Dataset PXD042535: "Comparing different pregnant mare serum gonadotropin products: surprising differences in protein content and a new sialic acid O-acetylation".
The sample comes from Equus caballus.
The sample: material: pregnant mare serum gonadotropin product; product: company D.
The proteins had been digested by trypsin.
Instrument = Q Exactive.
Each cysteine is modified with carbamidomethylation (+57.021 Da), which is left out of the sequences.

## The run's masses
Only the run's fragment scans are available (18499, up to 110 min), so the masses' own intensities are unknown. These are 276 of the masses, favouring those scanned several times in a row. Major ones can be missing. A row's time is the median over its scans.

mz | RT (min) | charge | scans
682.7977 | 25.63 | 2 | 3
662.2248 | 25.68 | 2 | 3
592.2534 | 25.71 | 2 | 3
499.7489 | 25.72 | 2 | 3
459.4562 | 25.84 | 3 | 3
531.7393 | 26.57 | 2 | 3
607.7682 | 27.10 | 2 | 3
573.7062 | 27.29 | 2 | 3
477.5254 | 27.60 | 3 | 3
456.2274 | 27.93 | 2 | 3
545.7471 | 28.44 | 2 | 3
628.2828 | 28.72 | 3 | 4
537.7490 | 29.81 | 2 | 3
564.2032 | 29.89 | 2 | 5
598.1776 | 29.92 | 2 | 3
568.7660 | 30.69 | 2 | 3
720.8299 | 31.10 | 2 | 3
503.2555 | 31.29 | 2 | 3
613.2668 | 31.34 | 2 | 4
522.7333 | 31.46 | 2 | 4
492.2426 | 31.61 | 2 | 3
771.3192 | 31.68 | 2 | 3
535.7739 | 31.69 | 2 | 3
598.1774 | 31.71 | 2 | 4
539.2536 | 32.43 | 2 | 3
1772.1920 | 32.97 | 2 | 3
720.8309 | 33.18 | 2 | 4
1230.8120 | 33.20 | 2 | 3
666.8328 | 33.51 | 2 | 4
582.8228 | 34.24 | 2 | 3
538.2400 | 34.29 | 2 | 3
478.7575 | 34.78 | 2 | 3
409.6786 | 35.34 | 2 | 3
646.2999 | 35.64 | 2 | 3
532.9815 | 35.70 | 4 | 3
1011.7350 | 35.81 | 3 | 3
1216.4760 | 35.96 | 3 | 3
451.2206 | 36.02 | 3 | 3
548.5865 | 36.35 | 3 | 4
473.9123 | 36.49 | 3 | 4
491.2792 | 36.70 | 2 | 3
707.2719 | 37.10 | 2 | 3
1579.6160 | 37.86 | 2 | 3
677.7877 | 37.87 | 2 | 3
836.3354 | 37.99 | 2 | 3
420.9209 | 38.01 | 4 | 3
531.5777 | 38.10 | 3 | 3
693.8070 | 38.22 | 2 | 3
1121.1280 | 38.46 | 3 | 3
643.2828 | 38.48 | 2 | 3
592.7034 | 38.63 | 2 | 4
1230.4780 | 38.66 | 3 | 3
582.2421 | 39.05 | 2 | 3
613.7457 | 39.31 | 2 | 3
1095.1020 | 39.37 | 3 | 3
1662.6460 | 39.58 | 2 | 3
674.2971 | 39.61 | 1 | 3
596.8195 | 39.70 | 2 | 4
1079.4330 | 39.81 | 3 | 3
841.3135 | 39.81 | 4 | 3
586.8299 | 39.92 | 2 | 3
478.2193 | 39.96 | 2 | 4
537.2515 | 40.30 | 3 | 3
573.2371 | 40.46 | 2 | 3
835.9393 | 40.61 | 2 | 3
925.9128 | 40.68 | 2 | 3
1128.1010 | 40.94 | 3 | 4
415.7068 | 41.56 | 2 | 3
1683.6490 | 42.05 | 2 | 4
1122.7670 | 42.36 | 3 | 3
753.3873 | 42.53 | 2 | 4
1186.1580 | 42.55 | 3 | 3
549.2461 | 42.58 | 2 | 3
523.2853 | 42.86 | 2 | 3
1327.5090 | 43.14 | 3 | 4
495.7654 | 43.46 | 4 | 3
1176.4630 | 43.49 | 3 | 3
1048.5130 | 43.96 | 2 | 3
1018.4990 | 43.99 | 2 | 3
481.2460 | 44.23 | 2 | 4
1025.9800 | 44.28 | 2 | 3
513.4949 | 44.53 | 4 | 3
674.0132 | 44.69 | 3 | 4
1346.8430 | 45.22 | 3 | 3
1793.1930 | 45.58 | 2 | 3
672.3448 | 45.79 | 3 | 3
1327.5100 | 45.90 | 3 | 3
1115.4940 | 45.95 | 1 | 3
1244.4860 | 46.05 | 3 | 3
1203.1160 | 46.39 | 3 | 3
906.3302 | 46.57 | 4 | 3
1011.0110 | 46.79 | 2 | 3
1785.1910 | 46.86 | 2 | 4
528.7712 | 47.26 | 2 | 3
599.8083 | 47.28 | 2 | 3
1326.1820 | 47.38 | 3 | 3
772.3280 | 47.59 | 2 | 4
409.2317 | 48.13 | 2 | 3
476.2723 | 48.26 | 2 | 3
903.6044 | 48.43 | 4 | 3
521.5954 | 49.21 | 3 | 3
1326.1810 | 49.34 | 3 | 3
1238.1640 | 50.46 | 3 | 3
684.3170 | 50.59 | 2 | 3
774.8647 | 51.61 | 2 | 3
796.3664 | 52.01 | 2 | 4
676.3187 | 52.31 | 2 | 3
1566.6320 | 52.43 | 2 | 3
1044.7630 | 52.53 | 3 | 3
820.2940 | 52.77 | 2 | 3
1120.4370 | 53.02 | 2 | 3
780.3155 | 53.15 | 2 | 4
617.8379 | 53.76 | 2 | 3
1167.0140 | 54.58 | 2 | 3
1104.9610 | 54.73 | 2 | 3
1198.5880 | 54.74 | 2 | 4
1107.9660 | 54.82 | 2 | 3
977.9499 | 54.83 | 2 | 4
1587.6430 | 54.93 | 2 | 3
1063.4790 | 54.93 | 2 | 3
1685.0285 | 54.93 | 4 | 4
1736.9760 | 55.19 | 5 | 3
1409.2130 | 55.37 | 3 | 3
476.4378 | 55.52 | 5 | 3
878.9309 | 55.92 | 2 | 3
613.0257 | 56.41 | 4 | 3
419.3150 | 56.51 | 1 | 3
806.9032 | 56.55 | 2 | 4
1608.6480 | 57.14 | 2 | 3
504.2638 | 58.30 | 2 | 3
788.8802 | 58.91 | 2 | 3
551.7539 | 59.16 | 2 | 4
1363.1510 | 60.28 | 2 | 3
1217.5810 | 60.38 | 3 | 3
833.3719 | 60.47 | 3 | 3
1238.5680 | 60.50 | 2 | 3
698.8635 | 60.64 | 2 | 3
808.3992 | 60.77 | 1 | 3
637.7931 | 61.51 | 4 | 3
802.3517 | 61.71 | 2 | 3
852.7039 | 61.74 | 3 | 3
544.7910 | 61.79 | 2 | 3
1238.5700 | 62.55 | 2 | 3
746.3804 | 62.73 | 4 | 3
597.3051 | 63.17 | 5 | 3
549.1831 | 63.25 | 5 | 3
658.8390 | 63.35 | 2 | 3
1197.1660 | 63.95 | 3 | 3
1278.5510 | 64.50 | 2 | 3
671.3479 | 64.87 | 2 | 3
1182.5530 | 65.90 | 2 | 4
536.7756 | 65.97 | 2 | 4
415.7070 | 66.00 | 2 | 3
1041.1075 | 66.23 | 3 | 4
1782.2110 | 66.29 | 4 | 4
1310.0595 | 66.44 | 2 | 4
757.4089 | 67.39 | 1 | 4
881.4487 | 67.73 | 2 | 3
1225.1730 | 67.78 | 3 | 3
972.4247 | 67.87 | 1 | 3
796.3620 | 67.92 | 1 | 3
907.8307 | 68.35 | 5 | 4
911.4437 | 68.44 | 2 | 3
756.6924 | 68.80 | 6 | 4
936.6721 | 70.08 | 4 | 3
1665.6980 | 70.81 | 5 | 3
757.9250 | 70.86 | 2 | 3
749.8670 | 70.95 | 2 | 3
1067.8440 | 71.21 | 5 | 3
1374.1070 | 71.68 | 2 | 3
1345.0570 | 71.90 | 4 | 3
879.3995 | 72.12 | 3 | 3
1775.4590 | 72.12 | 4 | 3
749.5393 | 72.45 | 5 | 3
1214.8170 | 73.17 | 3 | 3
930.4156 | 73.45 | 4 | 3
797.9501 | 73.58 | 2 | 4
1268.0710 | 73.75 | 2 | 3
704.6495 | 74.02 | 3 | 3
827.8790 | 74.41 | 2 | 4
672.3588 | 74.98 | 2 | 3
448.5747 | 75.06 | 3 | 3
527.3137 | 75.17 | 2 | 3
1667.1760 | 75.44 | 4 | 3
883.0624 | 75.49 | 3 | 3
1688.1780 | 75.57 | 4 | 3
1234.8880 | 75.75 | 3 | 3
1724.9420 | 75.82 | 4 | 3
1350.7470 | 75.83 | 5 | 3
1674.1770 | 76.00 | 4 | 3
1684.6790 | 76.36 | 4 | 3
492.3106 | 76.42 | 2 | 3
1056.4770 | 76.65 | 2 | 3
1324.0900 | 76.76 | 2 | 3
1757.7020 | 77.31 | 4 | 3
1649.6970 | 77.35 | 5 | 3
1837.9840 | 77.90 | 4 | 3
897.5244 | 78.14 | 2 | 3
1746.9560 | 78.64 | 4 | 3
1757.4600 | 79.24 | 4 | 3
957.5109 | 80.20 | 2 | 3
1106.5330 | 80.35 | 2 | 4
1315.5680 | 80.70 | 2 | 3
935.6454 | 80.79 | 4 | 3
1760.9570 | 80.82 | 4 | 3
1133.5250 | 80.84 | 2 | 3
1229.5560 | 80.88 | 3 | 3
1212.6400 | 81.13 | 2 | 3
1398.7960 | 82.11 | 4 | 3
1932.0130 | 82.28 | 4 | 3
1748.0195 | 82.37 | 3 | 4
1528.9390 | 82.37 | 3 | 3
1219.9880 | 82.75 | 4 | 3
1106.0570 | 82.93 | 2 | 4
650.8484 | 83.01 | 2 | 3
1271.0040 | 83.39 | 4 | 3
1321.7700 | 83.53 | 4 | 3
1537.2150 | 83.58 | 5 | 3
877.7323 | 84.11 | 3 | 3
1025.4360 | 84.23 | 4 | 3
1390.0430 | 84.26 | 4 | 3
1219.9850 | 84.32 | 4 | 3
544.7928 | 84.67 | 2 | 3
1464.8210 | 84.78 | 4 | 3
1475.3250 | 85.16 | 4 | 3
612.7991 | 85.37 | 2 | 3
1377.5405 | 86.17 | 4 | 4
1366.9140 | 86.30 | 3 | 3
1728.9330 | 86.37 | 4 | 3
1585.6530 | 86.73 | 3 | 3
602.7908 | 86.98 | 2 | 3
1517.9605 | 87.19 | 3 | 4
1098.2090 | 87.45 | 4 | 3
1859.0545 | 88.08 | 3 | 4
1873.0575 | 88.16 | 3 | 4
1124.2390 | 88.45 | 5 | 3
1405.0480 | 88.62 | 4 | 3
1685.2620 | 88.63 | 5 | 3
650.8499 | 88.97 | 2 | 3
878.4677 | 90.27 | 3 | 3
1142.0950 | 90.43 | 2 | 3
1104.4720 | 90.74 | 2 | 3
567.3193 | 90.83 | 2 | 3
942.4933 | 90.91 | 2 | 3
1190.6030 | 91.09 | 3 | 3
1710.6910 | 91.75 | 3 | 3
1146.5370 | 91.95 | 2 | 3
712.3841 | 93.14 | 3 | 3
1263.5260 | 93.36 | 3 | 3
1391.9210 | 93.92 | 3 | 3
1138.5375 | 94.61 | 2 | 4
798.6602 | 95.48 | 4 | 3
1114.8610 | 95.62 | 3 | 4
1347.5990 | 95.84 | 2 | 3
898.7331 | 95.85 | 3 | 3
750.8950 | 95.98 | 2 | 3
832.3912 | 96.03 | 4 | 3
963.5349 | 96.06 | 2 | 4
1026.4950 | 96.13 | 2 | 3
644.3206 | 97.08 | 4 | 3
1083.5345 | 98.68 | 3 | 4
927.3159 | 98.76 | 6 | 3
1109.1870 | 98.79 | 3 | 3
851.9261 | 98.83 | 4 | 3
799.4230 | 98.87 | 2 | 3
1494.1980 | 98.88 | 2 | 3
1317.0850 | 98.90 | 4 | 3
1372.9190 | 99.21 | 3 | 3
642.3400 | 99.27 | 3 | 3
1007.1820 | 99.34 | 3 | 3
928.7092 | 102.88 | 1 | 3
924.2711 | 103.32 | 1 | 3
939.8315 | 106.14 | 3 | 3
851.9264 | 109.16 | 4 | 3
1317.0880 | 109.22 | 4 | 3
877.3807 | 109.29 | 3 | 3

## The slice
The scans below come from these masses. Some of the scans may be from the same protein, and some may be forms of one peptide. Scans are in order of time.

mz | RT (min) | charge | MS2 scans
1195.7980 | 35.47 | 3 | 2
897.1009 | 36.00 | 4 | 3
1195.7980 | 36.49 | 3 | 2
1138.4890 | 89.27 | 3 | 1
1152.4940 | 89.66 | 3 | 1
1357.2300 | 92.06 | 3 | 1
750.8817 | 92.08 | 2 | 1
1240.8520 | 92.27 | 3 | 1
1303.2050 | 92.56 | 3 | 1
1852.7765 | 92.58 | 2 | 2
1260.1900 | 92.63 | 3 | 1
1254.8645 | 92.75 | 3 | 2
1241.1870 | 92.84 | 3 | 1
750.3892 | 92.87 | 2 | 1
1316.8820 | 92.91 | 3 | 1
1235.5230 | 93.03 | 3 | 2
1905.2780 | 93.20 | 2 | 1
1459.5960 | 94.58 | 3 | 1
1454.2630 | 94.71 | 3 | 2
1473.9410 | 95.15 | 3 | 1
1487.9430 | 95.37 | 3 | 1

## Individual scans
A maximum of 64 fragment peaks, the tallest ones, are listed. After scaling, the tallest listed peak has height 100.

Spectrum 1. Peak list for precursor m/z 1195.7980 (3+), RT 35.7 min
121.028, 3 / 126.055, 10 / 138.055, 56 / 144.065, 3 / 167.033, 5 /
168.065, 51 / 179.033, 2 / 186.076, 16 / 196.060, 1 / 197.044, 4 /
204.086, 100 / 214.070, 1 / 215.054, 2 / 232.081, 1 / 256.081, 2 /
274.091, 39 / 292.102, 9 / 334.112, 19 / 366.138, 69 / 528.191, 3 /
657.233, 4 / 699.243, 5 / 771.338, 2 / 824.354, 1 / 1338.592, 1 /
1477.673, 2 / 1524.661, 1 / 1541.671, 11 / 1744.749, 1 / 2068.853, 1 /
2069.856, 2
Candidate sequences: unassigned

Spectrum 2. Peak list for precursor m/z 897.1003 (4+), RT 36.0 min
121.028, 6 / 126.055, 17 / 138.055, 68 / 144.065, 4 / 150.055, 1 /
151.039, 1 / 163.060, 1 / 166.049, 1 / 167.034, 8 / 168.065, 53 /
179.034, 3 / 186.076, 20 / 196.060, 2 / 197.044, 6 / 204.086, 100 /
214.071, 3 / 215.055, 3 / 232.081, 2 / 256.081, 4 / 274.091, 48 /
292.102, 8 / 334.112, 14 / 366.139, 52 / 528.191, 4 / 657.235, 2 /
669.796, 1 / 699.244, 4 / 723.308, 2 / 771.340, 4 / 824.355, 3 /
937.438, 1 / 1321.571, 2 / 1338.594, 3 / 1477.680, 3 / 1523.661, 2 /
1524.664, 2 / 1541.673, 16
Candidate sequences:
1) EN[Glycan:HexNAc5Hex4NeuAc2]GTITTNEM[Oxidation]GR with an M+1 precursor - high
Identified fragments: 204.086 [HexNAc oxonium], 138.055 [HexNAc fragment oxonium], 168.065 [HexNAc-2H2O oxonium], 366.139 [HexHexNAc oxonium], 274.091 [NeuAc-H2O oxonium], 186.076 [HexNAc-H2O oxonium], 1541.673 [Y1], 292.102 [NeuAc oxonium], 144.065 [HexNAc fragment oxonium], 528.191 [Hex2HexNAc oxonium], 771.340 [Y1²⁺], 824.355 [y(7)], 1338.594 [Y0], 657.235 [HexHexNAcNeuAc oxonium], 723.308 [y(6)], 937.438 [y(8)], 669.796 [Y0²⁺]

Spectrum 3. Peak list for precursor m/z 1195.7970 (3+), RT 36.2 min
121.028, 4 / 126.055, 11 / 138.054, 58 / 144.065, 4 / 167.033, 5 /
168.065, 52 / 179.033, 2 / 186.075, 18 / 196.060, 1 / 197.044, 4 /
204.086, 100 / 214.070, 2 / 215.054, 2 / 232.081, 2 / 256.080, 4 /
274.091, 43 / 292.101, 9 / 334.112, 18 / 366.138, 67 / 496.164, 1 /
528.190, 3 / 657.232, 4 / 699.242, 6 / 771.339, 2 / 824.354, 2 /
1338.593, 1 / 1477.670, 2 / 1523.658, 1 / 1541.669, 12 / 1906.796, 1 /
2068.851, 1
Candidate sequences: no confident match

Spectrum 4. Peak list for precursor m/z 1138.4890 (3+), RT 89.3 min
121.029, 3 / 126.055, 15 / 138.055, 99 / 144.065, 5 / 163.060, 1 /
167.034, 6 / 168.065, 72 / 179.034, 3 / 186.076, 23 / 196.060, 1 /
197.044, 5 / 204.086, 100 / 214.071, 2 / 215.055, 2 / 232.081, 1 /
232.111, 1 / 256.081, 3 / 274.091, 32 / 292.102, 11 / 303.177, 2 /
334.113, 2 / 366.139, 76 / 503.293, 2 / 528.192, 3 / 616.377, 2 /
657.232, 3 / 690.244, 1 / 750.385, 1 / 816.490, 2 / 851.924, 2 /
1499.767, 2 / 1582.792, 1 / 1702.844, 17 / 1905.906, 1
Candidate sequences:
1) CVYN[Glycan:HexNAc4Hex5NeuAc1]FSILTVQR - high
Identified fragments: 204.086 [HexNAc oxonium], 138.055 [HexNAc fragment oxonium], 366.139 [HexHexNAc oxonium], 168.065 [HexNAc-2H2O oxonium], 274.091 [NeuAc-H2O oxonium], 186.076 [HexNAc-H2O oxonium], 1702.844 [Y1], 292.102 [NeuAc oxonium], 144.065 [HexNAc fragment oxonium], 528.192 [Hex2HexNAc oxonium], 657.232 [HexHexNAcNeuAc oxonium], 1499.767 [Y0], 616.377 [y(5)], 303.177 [y(2)], 503.293 [y(4)], 851.924 [Y1²⁺], 816.490 [y(7)], 1905.906 [Y2], 750.385 [Y0²⁺], 232.111 [a(2)]

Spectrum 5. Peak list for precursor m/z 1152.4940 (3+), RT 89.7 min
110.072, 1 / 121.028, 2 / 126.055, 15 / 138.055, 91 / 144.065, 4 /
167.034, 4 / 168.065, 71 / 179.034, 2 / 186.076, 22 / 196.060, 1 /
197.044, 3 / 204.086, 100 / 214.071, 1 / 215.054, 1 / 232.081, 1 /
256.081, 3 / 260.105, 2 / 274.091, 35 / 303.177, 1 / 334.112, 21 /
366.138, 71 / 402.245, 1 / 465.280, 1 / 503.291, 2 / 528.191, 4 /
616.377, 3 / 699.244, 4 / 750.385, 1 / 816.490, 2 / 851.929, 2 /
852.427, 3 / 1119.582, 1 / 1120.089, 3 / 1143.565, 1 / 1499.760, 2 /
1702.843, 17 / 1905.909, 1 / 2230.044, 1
Candidate sequences:
1) CVYNFSILTVQR carrying about 1955 Da of N-glycan of unsettled composition, taking the precursor as the M+1 isotope peak - high
Identified fragments: 204.086 [HexNAc oxonium], 138.055 [HexNAc fragment oxonium], 168.065 [HexNAc-2H2O oxonium], 366.138 [HexHexNAc oxonium], 274.091 [NeuAc-H2O oxonium], 186.076 [HexNAc-H2O oxonium], 1702.843 [Y1], 144.065 [HexNAc fragment oxonium], 528.191 [Hex2HexNAc oxonium], 616.377 [y(5)], 852.427 [Y1²⁺ 13C], 1499.760 [Y0], 816.490 [y(7)], 503.291 [y(4)], 851.929 [Y1²⁺], 260.105 [b(2)], 303.177 [y(2)], 402.245 [y(3)], 750.385 [Y0²⁺], 1905.909 [Y2]

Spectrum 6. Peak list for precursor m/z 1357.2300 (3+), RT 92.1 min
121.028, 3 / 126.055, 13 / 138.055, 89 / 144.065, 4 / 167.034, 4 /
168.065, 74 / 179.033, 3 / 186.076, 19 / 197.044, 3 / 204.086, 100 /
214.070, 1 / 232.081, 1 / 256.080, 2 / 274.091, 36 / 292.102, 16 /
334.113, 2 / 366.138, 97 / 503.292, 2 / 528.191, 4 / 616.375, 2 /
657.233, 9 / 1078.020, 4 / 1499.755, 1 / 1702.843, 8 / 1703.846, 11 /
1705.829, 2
Candidate sequences: unknown

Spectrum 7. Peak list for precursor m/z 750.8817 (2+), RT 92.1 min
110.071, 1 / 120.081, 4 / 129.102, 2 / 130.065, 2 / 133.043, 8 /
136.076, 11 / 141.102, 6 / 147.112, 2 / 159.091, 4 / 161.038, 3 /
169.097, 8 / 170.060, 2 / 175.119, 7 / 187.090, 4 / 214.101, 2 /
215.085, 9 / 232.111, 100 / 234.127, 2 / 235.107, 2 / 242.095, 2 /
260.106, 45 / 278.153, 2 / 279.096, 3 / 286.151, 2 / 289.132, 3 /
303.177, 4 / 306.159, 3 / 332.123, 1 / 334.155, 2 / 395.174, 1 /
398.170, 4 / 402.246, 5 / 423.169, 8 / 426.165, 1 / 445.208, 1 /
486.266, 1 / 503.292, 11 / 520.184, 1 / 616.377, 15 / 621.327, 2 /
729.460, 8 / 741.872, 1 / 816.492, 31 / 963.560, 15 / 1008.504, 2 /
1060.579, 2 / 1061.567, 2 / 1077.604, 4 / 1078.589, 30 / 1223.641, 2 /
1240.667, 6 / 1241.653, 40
Candidate sequences:
1) CVYN[Deamidated]FSILTVQR - very high
Identified fragments: 232.111 [a(2)], 260.106 [b(2)], 1241.653 [y(10)], 816.492 [y(7)], 1078.589 [y(9)], 963.560 [y(8)], 616.377 [y(5)], 136.076 [Imm-Y], 503.292 [y(4)], 729.460 [y(6)], 133.043 [a(1)], 423.169 [b(3)], 175.119 [y(1)], 402.246 [y(3)], 303.177 [y(2)], 120.081 [Imm-F], 279.096 [internal YN[Deamidated]], 286.151 [y(2)-NH3], 235.107 [internal FS], 1223.641 [y(10)-H2O], 242.095 [b(2)-H2O], 1061.567 [y(9)-NH3], 1060.579 [y(9)-H2O], 621.327 [y(10)²⁺], 426.165 [internal YN[Deamidated]F], 741.872 [prec-H2O²⁺], 520.184 [b(4)-H2O], 395.174 [a(3)], 486.266 [y(4)-NH3]

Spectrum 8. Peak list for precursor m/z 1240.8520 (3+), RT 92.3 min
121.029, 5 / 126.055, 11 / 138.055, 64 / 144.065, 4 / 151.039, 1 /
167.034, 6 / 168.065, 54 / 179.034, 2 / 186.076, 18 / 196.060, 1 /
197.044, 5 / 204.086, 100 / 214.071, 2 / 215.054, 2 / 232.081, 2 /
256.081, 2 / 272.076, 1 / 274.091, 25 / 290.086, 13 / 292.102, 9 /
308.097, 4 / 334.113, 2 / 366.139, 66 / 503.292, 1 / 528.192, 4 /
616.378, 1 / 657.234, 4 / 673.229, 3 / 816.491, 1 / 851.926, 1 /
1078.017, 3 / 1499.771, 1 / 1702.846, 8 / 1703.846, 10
Candidate sequences:
1) CVYN[Glycan:HexNAc4Hex5NeuAc1NeuGc1]FSILTVQR - high
Identified fragments: 204.086 [HexNAc oxonium], 366.139 [HexHexNAc oxonium], 138.055 [HexNAc fragment oxonium], 168.065 [HexNAc-2H2O oxonium], 274.091 [NeuAc-H2O oxonium], 186.076 [HexNAc-H2O oxonium], 290.086 [NeuGc-H2O oxonium], 1703.846 [Y1 13C], 292.102 [NeuAc oxonium], 1702.846 [Y1], 144.065 [HexNAc fragment oxonium], 308.097 [NeuGc oxonium], 657.234 [HexHexNAcNeuAc oxonium], 528.192 [Hex2HexNAc oxonium], 503.292 [y(4)], 616.378 [y(5)], 851.926 [Y1²⁺], 1499.771 [Y0], 816.491 [y(7)]

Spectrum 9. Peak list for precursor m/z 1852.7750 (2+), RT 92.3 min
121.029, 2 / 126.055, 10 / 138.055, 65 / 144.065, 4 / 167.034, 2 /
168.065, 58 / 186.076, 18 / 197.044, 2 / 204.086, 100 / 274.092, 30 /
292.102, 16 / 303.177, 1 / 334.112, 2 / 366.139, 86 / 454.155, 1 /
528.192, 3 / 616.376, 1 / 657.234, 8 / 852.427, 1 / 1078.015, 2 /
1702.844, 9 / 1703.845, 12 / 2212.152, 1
Candidate sequences: not identified

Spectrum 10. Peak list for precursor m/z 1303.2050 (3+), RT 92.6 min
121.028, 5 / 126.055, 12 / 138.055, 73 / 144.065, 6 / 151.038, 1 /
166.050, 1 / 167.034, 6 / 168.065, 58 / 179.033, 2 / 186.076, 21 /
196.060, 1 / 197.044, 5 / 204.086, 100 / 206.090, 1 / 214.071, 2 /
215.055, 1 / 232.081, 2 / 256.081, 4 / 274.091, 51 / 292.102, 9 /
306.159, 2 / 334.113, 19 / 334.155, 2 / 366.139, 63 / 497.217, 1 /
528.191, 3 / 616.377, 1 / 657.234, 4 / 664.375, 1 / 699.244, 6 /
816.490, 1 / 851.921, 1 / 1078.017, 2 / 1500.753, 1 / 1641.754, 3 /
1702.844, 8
Candidate sequences: none found

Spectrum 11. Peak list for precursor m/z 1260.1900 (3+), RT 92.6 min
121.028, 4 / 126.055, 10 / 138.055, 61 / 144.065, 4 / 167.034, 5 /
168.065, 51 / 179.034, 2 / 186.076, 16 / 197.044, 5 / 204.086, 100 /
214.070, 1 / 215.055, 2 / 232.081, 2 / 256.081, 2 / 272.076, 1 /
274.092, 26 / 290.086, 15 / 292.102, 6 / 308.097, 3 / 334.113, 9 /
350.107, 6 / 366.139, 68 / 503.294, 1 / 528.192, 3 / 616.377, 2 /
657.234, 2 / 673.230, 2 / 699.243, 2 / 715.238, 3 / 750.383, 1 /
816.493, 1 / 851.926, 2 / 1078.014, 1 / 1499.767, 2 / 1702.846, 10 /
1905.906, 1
Candidate sequences:
1) CVYNFSILTVQR carrying about 2279 Da of N-glycan of unsettled composition - high
Identified fragments: 204.086 [HexNAc oxonium], 366.139 [HexHexNAc oxonium], 138.055 [HexNAc fragment oxonium], 168.065 [HexNAc-2H2O oxonium], 274.092 [NeuAc-H2O oxonium], 186.076 [HexNAc-H2O oxonium], 1702.846 [Y1], 292.102 [NeuAc oxonium], 144.065 [HexNAc fragment oxonium], 528.192 [Hex2HexNAc oxonium], 657.234 [HexHexNAcNeuAc oxonium], 851.926 [Y1²⁺], 1499.767 [Y0], 616.377 [y(5)], 816.493 [y(7)], 750.383 [Y0²⁺], 503.294 [y(4)], 1905.906 [Y2]

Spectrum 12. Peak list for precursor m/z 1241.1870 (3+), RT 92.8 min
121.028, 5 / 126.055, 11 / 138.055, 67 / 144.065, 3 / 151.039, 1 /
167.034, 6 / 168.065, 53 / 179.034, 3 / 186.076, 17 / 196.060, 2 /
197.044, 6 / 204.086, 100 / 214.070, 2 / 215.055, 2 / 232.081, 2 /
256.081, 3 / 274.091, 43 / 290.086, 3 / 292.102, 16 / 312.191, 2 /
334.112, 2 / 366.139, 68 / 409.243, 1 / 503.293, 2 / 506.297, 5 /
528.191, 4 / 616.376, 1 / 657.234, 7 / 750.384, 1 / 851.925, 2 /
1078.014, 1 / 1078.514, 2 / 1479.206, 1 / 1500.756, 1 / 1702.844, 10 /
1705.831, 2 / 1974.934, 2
Candidate sequences: no peptide assigned

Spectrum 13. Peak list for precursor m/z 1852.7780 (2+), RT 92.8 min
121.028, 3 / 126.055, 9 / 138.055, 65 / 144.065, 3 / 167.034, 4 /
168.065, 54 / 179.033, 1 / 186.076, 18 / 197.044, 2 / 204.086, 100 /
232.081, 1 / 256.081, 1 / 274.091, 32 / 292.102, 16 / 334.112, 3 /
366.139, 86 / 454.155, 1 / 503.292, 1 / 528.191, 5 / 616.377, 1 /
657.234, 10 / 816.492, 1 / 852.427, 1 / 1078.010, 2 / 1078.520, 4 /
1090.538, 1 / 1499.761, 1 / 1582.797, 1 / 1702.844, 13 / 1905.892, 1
Candidate sequences:
1) CVYN[Glycan:HexNAc4Hex5NeuAc2]FSILTVQR - high
Identified fragments: 204.086 [HexNAc oxonium], 366.139 [HexHexNAc oxonium], 138.055 [HexNAc fragment oxonium], 168.065 [HexNAc-2H2O oxonium], 274.091 [NeuAc-H2O oxonium], 186.076 [HexNAc-H2O oxonium], 292.102 [NeuAc oxonium], 1702.844 [Y1], 657.234 [HexHexNAcNeuAc oxonium], 528.191 [Hex2HexNAc oxonium], 144.065 [HexNAc fragment oxonium], 1905.892 [Y2], 1499.761 [Y0], 616.377 [y(5)], 816.492 [y(7)], 503.292 [y(4)]

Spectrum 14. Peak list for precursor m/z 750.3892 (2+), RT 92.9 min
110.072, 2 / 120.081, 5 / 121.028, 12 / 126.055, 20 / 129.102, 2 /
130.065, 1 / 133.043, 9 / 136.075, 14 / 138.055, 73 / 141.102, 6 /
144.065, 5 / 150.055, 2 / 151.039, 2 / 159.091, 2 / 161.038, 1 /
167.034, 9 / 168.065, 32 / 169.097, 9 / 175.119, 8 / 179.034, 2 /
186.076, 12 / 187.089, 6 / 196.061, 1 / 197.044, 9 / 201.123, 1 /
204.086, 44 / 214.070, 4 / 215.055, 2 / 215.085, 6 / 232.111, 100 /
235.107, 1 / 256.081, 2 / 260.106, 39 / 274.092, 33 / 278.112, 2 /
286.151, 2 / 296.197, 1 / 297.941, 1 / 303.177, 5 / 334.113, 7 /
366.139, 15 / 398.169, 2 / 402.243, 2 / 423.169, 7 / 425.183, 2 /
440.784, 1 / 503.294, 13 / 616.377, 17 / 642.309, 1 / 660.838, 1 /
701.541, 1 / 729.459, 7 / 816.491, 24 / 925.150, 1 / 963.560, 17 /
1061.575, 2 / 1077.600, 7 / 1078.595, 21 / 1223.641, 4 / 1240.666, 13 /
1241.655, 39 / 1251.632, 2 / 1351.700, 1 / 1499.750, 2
Against scan 7, the neutral mass is about 0.99 Da lighter. The peaks in common include that scan's y(1), y(2), y(3), y(4), y(5), y(6), y(7) and y(8). Moved by the same mass: that scan's y(9) to 1077.600, y(10) to 1240.666.
Candidate sequences:
1) CVYNFSILTVQR - very high
Identified fragments: 232.111 [a(2)], 260.106 [b(2)], 816.491 [y(7)], 616.377 [y(5)], 963.560 [y(8)], 136.075 [Imm-Y], 1240.666 [y(10)], 503.294 [y(4)], 133.043 [a(1)], 175.119 [y(1)], 423.169 [b(3)], 729.459 [y(6)], 1077.600 [y(9)], 120.081 [Imm-F], 303.177 [y(2)], 1223.641 [y(10)-NH3], 286.151 [y(2)-NH3], 402.243 [y(3)], 425.183 [internal YNF], 278.112 [internal YN], 235.107 [internal FS], 201.123 [internal SI]

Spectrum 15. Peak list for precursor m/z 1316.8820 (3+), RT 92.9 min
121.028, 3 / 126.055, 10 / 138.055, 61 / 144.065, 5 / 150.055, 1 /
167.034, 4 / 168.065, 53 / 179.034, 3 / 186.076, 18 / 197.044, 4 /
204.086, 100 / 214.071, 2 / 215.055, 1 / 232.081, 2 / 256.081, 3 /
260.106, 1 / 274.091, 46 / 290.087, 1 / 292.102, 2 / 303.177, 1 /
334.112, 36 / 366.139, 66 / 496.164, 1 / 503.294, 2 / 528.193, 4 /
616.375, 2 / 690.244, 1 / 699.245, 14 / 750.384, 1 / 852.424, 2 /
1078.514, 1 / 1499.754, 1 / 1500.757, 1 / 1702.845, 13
Candidate sequences:
1) CVYN[Glycan:HexNAc6Hex4NeuAc2]FSILTVQR - high
Identified fragments: 204.086 [HexNAc oxonium], 366.139 [HexHexNAc oxonium], 138.055 [HexNAc fragment oxonium], 168.065 [HexNAc-2H2O oxonium], 274.091 [NeuAc-H2O oxonium], 186.076 [HexNAc-H2O oxonium], 1702.845 [Y1], 144.065 [HexNAc fragment oxonium], 528.193 [Hex2HexNAc oxonium], 292.102 [NeuAc oxonium], 503.294 [y(4)], 616.375 [y(5)], 1500.757 [Y0 13C], 1499.754 [Y0], 303.177 [y(2)], 750.384 [Y0²⁺], 260.106 [b(2)]

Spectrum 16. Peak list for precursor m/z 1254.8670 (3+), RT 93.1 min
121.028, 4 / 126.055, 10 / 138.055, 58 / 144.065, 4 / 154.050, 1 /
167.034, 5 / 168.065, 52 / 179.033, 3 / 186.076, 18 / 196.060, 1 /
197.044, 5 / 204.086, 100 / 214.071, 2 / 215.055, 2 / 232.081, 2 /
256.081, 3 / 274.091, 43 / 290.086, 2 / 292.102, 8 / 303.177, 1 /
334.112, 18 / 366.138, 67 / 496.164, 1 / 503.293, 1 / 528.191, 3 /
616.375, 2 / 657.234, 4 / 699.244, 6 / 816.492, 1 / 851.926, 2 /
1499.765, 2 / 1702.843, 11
Candidate sequences:
1) CVYNFSILTVQR carrying about 2263 Da of N-glycan of unsettled composition - high
Identified fragments: 204.086 [HexNAc oxonium], 366.138 [HexHexNAc oxonium], 138.055 [HexNAc fragment oxonium], 168.065 [HexNAc-2H2O oxonium], 274.091 [NeuAc-H2O oxonium], 186.076 [HexNAc-H2O oxonium], 1702.843 [Y1], 292.102 [NeuAc oxonium], 657.234 [HexHexNAcNeuAc oxonium], 144.065 [HexNAc fragment oxonium], 528.191 [Hex2HexNAc oxonium], 851.926 [Y1²⁺], 616.375 [y(5)], 1499.765 [Y0], 503.293 [y(4)], 816.492 [y(7)], 303.177 [y(2)]

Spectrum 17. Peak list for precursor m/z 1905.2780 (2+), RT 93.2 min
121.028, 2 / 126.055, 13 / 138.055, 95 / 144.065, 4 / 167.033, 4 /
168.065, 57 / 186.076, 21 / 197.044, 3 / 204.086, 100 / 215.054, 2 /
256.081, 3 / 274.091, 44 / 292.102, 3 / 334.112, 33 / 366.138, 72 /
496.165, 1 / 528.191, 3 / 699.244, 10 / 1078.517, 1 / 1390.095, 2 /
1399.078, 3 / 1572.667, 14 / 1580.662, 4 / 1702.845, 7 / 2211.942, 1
Candidate sequences: not identified

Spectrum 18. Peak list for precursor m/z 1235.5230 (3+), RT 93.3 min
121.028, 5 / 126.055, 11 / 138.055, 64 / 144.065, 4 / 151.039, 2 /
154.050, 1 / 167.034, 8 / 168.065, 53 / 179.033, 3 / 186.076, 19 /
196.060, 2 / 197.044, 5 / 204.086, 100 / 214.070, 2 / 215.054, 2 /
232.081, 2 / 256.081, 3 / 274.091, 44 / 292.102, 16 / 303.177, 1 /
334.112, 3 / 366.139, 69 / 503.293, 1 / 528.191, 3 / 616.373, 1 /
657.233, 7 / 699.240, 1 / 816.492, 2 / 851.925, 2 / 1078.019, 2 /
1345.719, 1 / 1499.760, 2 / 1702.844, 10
Candidate sequences:
1) CVYN[Glycan:HexNAc4Hex5NeuAc2]FSILTVQR - high
Identified fragments: 204.086 [HexNAc oxonium], 366.139 [HexHexNAc oxonium], 138.055 [HexNAc fragment oxonium], 168.065 [HexNAc-2H2O oxonium], 274.091 [NeuAc-H2O oxonium], 186.076 [HexNAc-H2O oxonium], 292.102 [NeuAc oxonium], 1702.844 [Y1], 657.233 [HexHexNAcNeuAc oxonium], 144.065 [HexNAc fragment oxonium], 528.191 [Hex2HexNAc oxonium], 1499.760 [Y0], 851.925 [Y1²⁺], 816.492 [y(7)], 503.293 [y(4)], 616.373 [y(5)], 303.177 [y(2)]

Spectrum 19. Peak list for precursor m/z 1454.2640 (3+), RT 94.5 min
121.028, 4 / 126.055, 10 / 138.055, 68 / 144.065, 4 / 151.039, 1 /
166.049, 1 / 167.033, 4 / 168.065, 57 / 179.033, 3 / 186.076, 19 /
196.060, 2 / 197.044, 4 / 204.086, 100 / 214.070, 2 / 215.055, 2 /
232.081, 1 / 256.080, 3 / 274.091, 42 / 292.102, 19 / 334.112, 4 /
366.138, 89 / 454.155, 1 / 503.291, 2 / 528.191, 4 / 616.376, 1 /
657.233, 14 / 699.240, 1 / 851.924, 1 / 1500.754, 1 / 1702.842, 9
Candidate sequences: unknown

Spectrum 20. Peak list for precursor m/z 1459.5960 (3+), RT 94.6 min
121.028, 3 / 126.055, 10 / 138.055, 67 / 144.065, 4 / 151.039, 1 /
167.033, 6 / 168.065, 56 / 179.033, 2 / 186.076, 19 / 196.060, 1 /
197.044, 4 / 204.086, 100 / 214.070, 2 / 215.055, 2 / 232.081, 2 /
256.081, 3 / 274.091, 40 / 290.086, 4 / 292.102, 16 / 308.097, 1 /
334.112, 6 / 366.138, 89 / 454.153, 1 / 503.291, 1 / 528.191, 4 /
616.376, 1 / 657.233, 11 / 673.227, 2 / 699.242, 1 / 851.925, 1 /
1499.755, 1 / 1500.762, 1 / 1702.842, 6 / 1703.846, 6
Candidate sequences: unassigned

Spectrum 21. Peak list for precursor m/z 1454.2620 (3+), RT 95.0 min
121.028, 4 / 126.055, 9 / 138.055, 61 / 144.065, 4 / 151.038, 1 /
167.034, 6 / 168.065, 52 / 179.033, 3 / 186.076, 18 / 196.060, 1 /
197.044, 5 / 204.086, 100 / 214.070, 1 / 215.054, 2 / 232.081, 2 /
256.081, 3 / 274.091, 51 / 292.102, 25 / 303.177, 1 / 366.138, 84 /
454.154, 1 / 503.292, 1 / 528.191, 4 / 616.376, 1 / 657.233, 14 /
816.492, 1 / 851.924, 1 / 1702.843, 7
Candidate sequences: not identified

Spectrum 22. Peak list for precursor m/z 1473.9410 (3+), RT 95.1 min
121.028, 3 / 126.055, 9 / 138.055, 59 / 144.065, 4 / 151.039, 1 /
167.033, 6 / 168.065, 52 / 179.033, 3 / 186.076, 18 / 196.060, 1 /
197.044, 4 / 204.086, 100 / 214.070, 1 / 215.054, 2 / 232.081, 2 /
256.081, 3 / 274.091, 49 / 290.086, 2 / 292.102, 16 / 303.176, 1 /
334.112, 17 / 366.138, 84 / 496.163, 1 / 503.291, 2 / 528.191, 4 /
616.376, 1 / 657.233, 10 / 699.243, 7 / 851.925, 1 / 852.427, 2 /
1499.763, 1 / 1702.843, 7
Candidate sequences:
1) CVYNFSILTVQR, glycosylated (about 2920 Da of glycan, composition uncertain) - high
Identified fragments: 204.086 [HexNAc oxonium], 366.138 [HexHexNAc oxonium], 138.055 [HexNAc fragment oxonium], 168.065 [HexNAc-2H2O oxonium], 274.091 [NeuAc-H2O oxonium], 186.076 [HexNAc-H2O oxonium], 292.102 [NeuAc oxonium], 657.233 [HexHexNAcNeuAc oxonium], 1702.843 [Y1], 144.065 [HexNAc fragment oxonium], 528.191 [Hex2HexNAc oxonium], 852.427 [Y1²⁺ 13C], 503.291 [y(4)], 616.376 [y(5)], 303.176 [y(2)], 1499.763 [Y0], 851.925 [Y1²⁺]

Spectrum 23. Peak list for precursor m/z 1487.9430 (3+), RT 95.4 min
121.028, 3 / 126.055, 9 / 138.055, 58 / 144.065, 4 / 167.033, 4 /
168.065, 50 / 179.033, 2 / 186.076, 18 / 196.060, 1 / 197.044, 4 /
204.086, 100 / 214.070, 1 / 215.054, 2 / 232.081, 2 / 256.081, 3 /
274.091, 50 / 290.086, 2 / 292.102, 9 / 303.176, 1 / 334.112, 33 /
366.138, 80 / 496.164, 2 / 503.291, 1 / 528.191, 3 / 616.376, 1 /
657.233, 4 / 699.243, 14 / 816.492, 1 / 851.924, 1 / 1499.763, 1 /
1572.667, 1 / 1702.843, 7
Candidate sequences:
1) CVYNFSILTVQR carrying about 2960 Da of N-glycan of unsettled composition, taking the precursor as the M+2 isotope peak - high
Identified fragments: 204.086 [HexNAc oxonium], 366.138 [HexHexNAc oxonium], 138.055 [HexNAc fragment oxonium], 168.065 [HexNAc-2H2O oxonium], 274.091 [NeuAc-H2O oxonium], 186.076 [HexNAc-H2O oxonium], 292.102 [NeuAc oxonium], 1702.843 [Y1], 657.233 [HexHexNAcNeuAc oxonium], 144.065 [HexNAc fragment oxonium], 528.191 [Hex2HexNAc oxonium], 616.376 [y(5)], 503.291 [y(4)], 816.492 [y(7)], 851.924 [Y1²⁺], 303.176 [y(2)], 1499.763 [Y0]

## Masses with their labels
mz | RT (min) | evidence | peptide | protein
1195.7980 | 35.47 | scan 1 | unlabelled | -
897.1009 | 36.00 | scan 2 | EN[Glycan:HexNAc5Hex4NeuAc2]GTITTNEM[Oxidation]GR with an M+1 precursor | Lipocalin/cytosolic fatty-acid binding domain-containing protein (A0A9L0RPN5)
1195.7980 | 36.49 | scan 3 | unlabelled | -
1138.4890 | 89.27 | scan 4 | CVYN[Glycan:HexNAc4Hex5NeuAc1]FSILTVQR | Lipocalin/cytosolic fatty-acid binding domain-containing protein (A0A9L0RPN5)
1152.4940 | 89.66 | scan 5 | CVYNFSILTVQR plus an N-glycan near 1955 Da; its composition is open, taking the precursor as the M+1 isotope peak | Lipocalin/cytosolic fatty-acid binding domain-containing protein (A0A9L0RPN5)
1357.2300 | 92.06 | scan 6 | unlabelled | -
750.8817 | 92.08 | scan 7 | CVYN[Deamidated]FSILTVQR | Lipocalin/cytosolic fatty-acid binding domain-containing protein (A0A9L0RPN5)
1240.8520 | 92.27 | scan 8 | CVYN[Glycan:HexNAc4Hex5NeuAc1NeuGc1]FSILTVQR | Lipocalin/cytosolic fatty-acid binding domain-containing protein (A0A9L0RPN5)
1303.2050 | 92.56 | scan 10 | unlabelled | -
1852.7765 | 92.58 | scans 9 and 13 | CVYN[Glycan:HexNAc4Hex5NeuAc2]FSILTVQR | Lipocalin/cytosolic fatty-acid binding domain-containing protein (A0A9L0RPN5)
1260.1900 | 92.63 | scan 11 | CVYNFSILTVQR with an N-glycan of about 2279 Da, composition not settled | Lipocalin/cytosolic fatty-acid binding domain-containing protein (A0A9L0RPN5)
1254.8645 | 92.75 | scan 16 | CVYNFSILTVQR carrying about 2263 Da of N-glycan of unsettled composition | Lipocalin/cytosolic fatty-acid binding domain-containing protein (A0A9L0RPN5)
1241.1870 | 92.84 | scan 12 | unlabelled | -
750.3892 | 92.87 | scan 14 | CVYNFSILTVQR | Lipocalin/cytosolic fatty-acid binding domain-containing protein (A0A9L0RPN5)
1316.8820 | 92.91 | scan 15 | CVYN[Glycan:HexNAc6Hex4NeuAc2]FSILTVQR | Lipocalin/cytosolic fatty-acid binding domain-containing protein (A0A9L0RPN5)
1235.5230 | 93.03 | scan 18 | CVYN[Glycan:HexNAc4Hex5NeuAc2]FSILTVQR | Lipocalin/cytosolic fatty-acid binding domain-containing protein (A0A9L0RPN5)
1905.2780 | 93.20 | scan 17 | unlabelled | -
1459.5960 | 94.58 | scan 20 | unlabelled | -
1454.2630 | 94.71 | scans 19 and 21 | unlabelled | -
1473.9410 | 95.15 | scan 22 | CVYNFSILTVQR, glycosylated (about 2920 Da of glycan, composition uncertain) | Lipocalin/cytosolic fatty-acid binding domain-containing protein (A0A9L0RPN5)
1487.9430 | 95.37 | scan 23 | CVYNFSILTVQR plus an N-glycan near 2960 Da; its composition is open, taking the precursor as the M+2 isotope peak | Lipocalin/cytosolic fatty-acid binding domain-containing protein (A0A9L0RPN5)

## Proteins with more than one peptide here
- Scans 2, 4, 5, 7, 8, 11, 13, 14, 15, 16, 18, 22 and 23: 2 peptides of Lipocalin/cytosolic fatty-acid binding domain-containing protein (LOC100050100, A0A9L0RPN5). These scans cover residues 90-113 of its 201 residues.